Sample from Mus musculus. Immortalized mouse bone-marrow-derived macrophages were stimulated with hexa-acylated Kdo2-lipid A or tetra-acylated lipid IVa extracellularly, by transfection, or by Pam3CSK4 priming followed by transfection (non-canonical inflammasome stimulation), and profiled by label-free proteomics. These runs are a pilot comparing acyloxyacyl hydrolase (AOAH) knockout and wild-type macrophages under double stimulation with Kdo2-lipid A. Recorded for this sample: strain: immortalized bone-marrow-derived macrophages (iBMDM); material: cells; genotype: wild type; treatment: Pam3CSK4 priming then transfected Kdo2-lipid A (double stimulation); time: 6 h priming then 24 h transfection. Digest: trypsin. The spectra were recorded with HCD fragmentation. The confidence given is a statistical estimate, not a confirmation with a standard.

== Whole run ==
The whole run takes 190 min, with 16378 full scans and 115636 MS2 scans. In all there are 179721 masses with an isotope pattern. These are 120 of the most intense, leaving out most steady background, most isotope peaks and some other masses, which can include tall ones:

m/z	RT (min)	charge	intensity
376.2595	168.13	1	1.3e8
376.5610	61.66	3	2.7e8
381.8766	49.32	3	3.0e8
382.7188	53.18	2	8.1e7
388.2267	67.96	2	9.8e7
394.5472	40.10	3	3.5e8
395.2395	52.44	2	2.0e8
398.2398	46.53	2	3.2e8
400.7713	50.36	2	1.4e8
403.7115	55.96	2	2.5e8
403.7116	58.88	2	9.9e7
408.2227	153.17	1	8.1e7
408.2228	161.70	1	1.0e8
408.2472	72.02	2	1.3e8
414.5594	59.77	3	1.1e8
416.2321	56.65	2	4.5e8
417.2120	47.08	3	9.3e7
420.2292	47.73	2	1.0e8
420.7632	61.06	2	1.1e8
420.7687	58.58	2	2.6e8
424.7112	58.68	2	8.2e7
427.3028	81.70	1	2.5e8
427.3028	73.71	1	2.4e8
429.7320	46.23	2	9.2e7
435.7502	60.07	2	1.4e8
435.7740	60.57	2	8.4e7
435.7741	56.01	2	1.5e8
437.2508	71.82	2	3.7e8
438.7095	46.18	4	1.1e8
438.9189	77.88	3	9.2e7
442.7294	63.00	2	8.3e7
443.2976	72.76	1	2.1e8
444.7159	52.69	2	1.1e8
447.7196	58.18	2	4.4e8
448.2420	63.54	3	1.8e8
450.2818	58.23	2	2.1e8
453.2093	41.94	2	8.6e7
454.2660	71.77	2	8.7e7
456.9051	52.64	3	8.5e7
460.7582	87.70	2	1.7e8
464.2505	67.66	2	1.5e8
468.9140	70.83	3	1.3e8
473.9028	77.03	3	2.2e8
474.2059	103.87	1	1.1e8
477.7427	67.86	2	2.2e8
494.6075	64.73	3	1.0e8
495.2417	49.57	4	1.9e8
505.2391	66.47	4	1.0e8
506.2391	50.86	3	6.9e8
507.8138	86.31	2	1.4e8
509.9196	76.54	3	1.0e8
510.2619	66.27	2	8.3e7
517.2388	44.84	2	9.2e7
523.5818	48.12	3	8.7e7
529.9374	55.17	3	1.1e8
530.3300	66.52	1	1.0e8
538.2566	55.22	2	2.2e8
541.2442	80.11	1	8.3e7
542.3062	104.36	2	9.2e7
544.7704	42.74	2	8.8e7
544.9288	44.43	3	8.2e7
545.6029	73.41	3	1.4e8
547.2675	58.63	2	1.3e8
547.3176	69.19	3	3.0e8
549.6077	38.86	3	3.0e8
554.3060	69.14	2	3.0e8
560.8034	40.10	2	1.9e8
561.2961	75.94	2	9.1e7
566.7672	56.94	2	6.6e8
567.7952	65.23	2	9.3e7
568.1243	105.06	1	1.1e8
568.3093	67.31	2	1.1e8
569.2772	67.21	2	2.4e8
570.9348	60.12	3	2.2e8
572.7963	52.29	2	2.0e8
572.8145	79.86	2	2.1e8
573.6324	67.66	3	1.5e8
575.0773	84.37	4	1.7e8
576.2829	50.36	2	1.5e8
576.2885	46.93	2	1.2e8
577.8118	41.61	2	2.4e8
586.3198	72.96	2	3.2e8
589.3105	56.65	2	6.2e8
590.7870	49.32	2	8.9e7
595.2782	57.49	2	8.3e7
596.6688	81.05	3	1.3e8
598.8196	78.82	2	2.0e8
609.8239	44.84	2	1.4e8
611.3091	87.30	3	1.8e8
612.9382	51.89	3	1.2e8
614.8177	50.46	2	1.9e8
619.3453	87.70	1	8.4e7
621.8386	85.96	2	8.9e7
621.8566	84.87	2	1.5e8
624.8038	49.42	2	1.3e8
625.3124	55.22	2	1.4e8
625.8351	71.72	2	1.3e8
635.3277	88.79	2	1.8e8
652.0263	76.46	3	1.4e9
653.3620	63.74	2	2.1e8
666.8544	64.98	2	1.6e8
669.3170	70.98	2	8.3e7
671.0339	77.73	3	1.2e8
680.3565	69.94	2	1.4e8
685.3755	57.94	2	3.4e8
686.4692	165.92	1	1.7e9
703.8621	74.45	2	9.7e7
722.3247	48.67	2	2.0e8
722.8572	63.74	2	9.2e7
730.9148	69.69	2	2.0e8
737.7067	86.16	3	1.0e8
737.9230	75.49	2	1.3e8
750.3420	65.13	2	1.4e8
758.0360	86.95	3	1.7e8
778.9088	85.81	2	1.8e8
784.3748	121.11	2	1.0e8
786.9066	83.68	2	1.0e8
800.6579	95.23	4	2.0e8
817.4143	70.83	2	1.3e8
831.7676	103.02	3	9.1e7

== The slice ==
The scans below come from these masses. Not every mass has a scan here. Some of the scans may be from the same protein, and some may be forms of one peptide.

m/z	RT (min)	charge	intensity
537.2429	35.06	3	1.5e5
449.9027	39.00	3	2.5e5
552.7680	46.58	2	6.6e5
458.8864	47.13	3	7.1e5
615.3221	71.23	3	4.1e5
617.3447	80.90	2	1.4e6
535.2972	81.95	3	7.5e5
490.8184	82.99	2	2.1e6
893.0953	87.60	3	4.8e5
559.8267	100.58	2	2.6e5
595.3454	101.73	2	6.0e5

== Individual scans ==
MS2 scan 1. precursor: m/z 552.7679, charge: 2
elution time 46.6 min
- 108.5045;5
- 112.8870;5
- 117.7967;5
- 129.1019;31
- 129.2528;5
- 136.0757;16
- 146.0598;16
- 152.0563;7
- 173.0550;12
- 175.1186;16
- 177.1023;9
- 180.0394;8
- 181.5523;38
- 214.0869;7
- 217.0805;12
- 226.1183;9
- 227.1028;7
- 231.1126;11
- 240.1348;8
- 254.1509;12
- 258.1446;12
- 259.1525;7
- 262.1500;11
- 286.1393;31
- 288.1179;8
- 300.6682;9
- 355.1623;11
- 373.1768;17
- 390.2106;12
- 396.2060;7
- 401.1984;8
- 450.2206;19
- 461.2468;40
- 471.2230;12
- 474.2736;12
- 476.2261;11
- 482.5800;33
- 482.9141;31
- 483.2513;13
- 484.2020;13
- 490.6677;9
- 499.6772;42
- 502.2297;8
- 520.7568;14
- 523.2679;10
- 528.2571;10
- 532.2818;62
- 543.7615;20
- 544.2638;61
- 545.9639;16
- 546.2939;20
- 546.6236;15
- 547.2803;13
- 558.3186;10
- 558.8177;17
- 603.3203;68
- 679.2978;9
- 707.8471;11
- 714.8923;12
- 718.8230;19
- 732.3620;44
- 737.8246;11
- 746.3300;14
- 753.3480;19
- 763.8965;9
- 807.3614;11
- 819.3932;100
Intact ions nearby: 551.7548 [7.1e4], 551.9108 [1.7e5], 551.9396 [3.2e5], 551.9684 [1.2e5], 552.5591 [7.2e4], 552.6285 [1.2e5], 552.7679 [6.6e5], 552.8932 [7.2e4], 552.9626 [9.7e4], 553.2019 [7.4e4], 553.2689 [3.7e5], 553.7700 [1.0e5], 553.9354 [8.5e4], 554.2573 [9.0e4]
Fragment assignments: 175.1186 = y1 +R, 262.1500 = y2 +S, 390.2106 = y3 +Q, 461.2468 = y4 +A, 532.2818 = y5 +A, 603.3203 = y6 +A, 732.3620 = y7 +E, 819.3932 = y8 +S, 173.0550 = b2 +DG, 286.1393 = b3 +L, 401.1984 = y8-H2O++, 355.1623 = b4-H2O, 484.2020 = b5-H2O, 258.1446 = a3, 543.7615 = parent-H2O++, 217.0805 = int SE, 288.1179 = int SEA
Candidates:
  DGLSEAAAQSR | 99%

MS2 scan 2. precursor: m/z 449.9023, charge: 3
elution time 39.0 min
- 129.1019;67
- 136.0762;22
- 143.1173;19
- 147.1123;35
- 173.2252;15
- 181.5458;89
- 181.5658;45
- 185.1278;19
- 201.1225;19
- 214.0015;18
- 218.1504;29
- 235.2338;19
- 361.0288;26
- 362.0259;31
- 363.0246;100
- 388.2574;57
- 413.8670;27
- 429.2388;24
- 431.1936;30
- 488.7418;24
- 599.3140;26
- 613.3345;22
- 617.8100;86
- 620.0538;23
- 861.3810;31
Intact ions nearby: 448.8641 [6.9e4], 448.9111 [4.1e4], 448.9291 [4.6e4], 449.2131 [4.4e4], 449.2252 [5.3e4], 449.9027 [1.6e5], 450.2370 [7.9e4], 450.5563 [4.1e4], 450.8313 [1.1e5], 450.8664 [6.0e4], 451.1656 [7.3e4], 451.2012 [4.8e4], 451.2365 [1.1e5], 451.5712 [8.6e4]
Fragment assignments: 147.1123 = y1 +K, 218.1504 = y2 +A, 388.2574 = y4 +AV, 617.8100 = y11++, 185.1278 = b2 +LA, 599.3140 = b5 +REE, 861.3810 = b7 +M(+15.99)D, 431.1936 = b7++, 129.1019 = y1-H2O, 201.1225 = y2-NH3
Candidates:
  LAREEM(+15.99)DVAVAK | 99%

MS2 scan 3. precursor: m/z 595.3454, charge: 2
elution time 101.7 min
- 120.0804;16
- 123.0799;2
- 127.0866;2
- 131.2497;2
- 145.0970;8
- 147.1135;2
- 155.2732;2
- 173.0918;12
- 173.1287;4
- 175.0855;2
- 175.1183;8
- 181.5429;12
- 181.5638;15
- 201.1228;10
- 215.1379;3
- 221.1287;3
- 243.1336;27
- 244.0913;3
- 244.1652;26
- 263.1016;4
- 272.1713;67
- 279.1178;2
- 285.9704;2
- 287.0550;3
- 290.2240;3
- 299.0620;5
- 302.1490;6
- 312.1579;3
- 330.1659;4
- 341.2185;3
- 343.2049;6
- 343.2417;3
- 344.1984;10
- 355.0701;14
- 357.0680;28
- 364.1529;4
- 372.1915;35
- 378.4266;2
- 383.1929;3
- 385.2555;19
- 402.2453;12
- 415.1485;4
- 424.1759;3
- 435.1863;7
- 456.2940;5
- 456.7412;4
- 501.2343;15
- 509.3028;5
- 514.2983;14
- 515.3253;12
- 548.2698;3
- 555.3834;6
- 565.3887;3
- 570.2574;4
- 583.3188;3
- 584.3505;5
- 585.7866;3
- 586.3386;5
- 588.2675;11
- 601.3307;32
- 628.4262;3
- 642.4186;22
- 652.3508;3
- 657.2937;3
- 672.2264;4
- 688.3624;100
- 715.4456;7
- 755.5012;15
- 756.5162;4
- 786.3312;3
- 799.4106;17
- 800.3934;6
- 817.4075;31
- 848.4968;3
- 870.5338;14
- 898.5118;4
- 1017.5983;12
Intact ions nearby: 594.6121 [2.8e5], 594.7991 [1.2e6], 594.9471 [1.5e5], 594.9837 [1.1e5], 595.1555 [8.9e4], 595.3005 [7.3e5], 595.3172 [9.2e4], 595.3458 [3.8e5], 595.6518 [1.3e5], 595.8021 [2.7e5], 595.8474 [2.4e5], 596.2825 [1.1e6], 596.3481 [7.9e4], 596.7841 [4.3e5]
Fragment assignments: 147.1135 = y1 +K, 244.1652 = y2 +P, 555.3834 = y5 +LVV, 642.4186 = y6 +S, 755.5012 = y7 +I, 870.5338 = y8 +D, 1017.5983 = y9 +F, 509.3028 = y9++, 173.0918 = b2 +AT, 435.1863 = b4 +FD, 548.2698 = b5 +I, 302.1490 = b3-H2O, 145.0970 = a2, 586.3386 = parent-H2O++, 120.0804 = imm F
Candidates:
  ATFDISLVVPK | 99%

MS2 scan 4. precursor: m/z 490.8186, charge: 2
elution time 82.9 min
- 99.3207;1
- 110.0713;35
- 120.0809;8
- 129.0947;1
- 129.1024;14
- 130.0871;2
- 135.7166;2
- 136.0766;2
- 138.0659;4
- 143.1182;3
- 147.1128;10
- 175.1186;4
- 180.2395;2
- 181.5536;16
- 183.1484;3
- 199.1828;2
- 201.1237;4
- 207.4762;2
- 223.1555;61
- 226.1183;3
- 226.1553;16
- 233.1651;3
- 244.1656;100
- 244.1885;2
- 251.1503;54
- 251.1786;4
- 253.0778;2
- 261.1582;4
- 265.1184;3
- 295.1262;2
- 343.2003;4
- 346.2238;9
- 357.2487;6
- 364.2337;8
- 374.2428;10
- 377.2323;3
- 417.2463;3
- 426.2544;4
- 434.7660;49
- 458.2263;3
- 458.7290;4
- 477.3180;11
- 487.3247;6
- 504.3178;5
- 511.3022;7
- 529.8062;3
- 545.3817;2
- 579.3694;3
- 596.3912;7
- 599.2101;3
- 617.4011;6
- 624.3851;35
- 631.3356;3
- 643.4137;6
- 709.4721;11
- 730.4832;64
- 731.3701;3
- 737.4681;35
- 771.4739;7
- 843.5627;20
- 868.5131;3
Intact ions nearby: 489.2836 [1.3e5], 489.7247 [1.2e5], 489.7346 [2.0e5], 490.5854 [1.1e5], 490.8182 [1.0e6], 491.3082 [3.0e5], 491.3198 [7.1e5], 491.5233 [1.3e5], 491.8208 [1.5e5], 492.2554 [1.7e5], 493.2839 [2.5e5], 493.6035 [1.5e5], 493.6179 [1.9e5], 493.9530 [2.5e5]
Fragment assignments: 147.1128 = y1 +K, 244.1656 = y2 +P, 504.3178 = y4 +LF, 617.4011 = y5 +I, 730.4832 = y6 +I, 843.5627 = y7 +L, 251.1503 = b2 +HL, 364.2337 = b3 +I, 477.3180 = b4 +I, 737.4681 = b6 +LF, 129.1024 = y1-H2O, 130.0871 = y1-NH3, 226.1553 = y2-H2O, 346.2238 = b3-H2O, 223.1555 = a2, 709.4721 = a6, 233.1651 = int LF-CO, 261.1582 = int LF, 374.2428 = int ILF, 487.3247 = int IILF, 110.0713 = imm H, 120.0809 = imm F
Candidates:
  HLIILFPK | 70%
  something unlisted | 30%

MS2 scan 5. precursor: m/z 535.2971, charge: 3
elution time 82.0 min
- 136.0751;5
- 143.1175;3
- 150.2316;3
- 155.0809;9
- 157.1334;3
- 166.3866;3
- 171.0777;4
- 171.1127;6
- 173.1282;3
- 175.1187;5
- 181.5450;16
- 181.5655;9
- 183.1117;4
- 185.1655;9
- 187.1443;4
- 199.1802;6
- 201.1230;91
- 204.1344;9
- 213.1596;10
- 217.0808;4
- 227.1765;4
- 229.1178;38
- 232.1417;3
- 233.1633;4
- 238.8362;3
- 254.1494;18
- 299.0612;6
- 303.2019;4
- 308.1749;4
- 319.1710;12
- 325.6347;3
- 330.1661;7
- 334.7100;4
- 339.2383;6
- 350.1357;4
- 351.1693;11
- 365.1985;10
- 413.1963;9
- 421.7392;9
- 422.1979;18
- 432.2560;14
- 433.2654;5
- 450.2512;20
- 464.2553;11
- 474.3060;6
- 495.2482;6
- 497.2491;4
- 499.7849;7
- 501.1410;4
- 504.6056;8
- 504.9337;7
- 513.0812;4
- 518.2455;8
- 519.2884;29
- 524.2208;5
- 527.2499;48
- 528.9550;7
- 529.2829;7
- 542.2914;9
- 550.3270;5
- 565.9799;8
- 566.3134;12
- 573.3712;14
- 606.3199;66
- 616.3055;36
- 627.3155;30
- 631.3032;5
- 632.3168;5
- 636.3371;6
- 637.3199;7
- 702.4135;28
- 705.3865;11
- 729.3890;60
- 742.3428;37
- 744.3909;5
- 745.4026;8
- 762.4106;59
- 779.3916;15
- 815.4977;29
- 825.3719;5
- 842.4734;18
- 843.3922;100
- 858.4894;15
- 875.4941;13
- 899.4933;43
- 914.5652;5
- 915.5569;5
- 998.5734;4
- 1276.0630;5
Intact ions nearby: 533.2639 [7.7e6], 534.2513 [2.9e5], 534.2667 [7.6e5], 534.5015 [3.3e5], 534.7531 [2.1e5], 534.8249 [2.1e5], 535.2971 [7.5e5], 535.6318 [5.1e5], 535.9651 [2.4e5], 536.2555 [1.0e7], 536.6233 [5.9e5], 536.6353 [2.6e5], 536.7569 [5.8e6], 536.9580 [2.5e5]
Fragment assignments: 175.1187 = y1 +R, 232.1417 = y2 +G, 319.1710 = y3 +S, 432.2560 = y4 +L, 519.2884 = y5 +S, 606.3199 = y6 +S, 705.3865 = y7 +V, 762.4106 = y8 +G, 875.4941 = y9 +L, 616.3055 = b6, 729.3890 = b7 +L, 365.1985 = b7++, 842.4734 = b8 +L, 421.7392 = b8++, 899.4933 = b9 +G, 450.2512 = b9++, 499.7849 = b10++ +V
Candidates:
  RSDGSLLLGVSSLSGR | 99%

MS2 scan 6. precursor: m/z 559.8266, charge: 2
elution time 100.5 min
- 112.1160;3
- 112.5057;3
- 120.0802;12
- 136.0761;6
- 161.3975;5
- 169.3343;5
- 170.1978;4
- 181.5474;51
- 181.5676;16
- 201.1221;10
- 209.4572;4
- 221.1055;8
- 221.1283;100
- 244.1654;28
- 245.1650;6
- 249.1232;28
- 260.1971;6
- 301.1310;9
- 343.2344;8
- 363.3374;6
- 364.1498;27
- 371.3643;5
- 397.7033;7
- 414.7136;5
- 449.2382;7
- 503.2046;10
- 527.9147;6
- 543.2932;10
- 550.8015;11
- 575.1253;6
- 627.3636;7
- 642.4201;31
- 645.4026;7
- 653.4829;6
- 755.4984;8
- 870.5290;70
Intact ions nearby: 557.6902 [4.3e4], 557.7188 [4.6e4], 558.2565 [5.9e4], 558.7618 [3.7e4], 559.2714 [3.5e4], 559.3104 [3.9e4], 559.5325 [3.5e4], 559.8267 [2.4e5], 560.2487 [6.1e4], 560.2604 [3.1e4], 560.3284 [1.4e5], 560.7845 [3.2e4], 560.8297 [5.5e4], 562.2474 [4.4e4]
Against scan 3, this peptide measures about 71.04 Da lighter. Recurring here: scan 3's y2, y6, y7 and y8. Moved by the same mass: scan 3's b4 to 364.1498 (b3 here).
Fragment assignments: 244.1654 = y2 +PK, 343.2344 = y3 +V, 642.4201 = y6 +SLV, 755.4984 = y7 +I, 870.5290 = y8 +D, 249.1232 = b2 +TF, 364.1498 = b3 +D, 221.1283 = a2, 201.1221 = int IS, 120.0802 = imm F
Candidates:
  TFDISLVVPK | 99%

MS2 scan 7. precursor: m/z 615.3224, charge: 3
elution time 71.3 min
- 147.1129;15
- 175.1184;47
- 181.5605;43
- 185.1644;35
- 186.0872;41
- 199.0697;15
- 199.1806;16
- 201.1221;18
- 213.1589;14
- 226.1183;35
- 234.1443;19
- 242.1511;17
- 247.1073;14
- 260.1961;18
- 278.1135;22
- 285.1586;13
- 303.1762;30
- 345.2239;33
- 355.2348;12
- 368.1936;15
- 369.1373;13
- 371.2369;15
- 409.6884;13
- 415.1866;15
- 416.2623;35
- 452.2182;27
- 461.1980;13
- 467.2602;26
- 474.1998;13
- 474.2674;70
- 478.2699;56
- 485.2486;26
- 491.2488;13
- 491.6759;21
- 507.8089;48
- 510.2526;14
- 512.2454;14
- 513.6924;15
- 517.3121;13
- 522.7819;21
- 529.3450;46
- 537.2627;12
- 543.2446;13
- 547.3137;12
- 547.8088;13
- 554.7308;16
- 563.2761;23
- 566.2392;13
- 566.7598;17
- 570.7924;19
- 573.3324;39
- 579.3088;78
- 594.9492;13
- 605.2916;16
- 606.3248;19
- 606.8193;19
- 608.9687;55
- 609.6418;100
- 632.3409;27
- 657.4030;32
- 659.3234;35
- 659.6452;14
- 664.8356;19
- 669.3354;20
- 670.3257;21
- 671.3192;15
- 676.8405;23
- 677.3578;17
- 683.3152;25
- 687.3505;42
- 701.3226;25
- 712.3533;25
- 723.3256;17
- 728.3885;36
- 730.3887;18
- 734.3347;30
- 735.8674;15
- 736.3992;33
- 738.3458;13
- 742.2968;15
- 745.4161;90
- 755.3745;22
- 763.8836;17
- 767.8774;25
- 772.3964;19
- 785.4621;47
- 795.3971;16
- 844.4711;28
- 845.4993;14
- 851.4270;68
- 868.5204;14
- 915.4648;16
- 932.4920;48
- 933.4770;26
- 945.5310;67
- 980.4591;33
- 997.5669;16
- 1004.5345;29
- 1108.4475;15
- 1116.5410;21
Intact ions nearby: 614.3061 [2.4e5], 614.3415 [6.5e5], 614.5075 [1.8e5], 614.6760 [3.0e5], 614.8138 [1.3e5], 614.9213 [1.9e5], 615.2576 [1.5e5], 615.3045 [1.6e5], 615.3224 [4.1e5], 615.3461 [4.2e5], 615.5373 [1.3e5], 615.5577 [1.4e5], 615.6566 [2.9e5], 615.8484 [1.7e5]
Fragment assignments: 175.1184 = y1 +R, 303.1762 = y2 +Q, 416.2623 = y3 +I, 529.3450 = y4 +L, 657.4030 = y5 +Q, 785.4621 = y6 +Q, 932.4920 = y7 +M(+15.99), 579.3088 = y9++ +PQ, 242.1511 = b2 +QL, 355.2348 = b3 +I, 687.3505 = b6 +M(+15.99)AN, 915.4648 = y7-NH3, 570.7924 = y9-NH3++, 485.2486 = b4-NH3, 669.3354 = b6-H2O, 670.3257 = b6-NH3, 609.6418 = parent-NH3+++
Candidates:
  QLIM(+15.99)ANPQM(+15.99)QQLIQR | 99%

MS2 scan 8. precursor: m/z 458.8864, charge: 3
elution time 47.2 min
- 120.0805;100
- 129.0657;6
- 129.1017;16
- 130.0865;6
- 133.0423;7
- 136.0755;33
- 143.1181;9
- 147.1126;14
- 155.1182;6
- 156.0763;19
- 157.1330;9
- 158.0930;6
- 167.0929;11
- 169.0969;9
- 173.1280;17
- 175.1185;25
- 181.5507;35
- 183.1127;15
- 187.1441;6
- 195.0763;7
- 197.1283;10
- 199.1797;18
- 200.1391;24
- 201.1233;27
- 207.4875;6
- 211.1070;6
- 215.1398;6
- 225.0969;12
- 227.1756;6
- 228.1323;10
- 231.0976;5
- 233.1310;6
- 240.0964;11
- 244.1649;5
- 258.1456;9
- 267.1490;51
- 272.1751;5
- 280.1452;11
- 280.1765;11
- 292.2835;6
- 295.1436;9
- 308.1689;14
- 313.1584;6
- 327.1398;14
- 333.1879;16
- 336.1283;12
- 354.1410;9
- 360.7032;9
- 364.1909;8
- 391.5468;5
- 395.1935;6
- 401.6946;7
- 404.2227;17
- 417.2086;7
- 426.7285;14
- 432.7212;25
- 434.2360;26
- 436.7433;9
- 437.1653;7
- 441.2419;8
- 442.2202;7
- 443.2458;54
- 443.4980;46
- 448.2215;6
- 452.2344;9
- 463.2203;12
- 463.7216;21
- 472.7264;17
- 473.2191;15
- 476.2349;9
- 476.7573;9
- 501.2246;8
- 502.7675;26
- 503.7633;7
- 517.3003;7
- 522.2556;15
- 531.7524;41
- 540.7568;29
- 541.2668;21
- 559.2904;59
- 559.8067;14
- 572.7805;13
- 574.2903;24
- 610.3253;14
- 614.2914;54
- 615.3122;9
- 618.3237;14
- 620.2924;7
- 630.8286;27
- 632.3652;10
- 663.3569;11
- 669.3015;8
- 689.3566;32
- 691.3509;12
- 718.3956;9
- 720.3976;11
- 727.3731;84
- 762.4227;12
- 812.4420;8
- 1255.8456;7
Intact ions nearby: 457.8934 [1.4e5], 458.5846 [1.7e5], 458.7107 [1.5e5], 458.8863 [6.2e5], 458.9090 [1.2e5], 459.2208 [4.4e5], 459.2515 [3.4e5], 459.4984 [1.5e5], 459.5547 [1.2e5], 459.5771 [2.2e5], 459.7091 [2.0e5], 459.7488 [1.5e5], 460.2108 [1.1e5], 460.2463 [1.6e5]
Fragment assignments: 175.1185 = y1 +R, 280.1452 = y5++, 727.3731 = y7 +PA, 364.1909 = y7++, 432.7212 = y8++ +H, 476.2349 = y9++ +S, 540.7568 = y10++ +E, 614.2914 = y11++ +F, 295.1436 = b2 +FF, 158.0930 = y1-NH3, 541.2668 = y5-H2O, 531.7524 = y10-H2O++, 267.1490 = a2, 336.1283 = int ESH-H2O, 354.1410 = int ESH, 120.0805 = imm F
Candidates:
  FFESHPAPSAER | 99%

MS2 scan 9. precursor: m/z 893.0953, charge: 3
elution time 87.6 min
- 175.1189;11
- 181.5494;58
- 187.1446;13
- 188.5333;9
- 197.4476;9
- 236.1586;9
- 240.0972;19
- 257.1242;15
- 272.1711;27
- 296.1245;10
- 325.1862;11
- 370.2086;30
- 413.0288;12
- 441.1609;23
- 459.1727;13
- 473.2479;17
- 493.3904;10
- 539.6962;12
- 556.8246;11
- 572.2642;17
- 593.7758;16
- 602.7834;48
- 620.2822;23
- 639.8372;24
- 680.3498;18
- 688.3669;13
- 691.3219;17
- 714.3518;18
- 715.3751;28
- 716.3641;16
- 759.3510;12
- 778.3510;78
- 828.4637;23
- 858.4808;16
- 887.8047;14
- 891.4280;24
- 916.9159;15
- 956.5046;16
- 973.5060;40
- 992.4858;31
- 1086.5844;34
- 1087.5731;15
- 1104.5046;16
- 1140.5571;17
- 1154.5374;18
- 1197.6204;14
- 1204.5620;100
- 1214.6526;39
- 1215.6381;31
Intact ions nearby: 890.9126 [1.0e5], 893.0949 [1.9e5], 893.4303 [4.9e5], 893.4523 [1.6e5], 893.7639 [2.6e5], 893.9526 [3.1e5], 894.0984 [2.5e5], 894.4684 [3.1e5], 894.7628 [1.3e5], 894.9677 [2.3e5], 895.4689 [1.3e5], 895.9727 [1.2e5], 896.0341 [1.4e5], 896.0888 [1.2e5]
Fragment assignments: 175.1189 = y1 +R, 272.1711 = y2 +P, 473.2479 = y4 +SN, 620.2822 = y5 +M(+15.99), 691.3219 = y6 +A, 778.3510 = y7 +S, 891.4280 = y8 +L, 992.4858 = y9 +T, 1204.5620 = y11 +PD, 602.7834 = y11++, 1154.5374 = y20++, 257.1242 = b2 +QQ, 370.2086 = b3 +L, 715.3751 = b6 +PTF, 828.4637 = b7 +L, 714.3518 = y7-CH4SO, 1140.5571 = y11-CH4SO, 593.7758 = y11-H2O++, 240.0972 = b2-NH3
Candidates:
  QQLPTFLQQM(+15.99)QNPDTLSAM(+15.99)SNPR | 99%

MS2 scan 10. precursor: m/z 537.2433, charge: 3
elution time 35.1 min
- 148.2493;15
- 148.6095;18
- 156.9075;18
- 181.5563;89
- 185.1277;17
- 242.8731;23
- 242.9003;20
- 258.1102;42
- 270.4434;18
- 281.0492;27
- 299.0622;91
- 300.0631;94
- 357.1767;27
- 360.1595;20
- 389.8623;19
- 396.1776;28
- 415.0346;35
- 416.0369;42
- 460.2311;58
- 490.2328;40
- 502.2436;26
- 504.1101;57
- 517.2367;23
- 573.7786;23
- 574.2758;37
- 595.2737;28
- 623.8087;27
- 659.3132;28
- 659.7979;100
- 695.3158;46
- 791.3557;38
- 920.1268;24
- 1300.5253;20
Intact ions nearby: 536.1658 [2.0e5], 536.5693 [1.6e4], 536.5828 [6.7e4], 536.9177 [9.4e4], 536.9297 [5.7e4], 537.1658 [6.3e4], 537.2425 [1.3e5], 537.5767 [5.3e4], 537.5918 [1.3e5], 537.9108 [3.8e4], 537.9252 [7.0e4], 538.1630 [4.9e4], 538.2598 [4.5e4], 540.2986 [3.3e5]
Fragment assignments: none
Candidates: not identified

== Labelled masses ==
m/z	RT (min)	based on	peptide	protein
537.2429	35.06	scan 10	not assigned	-
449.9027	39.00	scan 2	LAREEM(+15.99)DVAVAK	Coasy
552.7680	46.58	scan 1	DGLSEAAAQSR	Coasy
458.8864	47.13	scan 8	FFESHPAPSAER	Npepps
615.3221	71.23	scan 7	QLIM(+15.99)ANPQM(+15.99)QQLIQR	Ubqln1 (or a close relative)
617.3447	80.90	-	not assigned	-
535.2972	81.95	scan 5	RSDGSLLLGVSSLSGR	Wdr77
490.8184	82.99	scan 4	HLIILFPK (uncertain)	-
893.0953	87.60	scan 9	QQLPTFLQQM(+15.99)QNPDTLSAM(+15.99)SNPR	Ubqln1
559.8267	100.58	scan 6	TFDISLVVPK	Npepps
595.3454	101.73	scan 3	ATFDISLVVPK	Npepps

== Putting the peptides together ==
- Scans 1 and 2: 2 peptides of Bifunctional coenzyme A synthase (Coasy, Q9DBL7). These scans cover residues 450-461 and 503-513 of its 563 residues.
- Scans 3, 6 and 8: 3 peptides of Puromycin-sensitive aminopeptidase (Npepps, Q11011). These scans cover residues 199-209 and 872-883 of its 920 residues.
- Scans 7 and 9: 2 peptides of Ubiquilin-1 (Ubqln1, Q8R317). These scans cover residues 198-212 and 430-452 of its 582 residues. 1 of the peptides could also come from a close relative.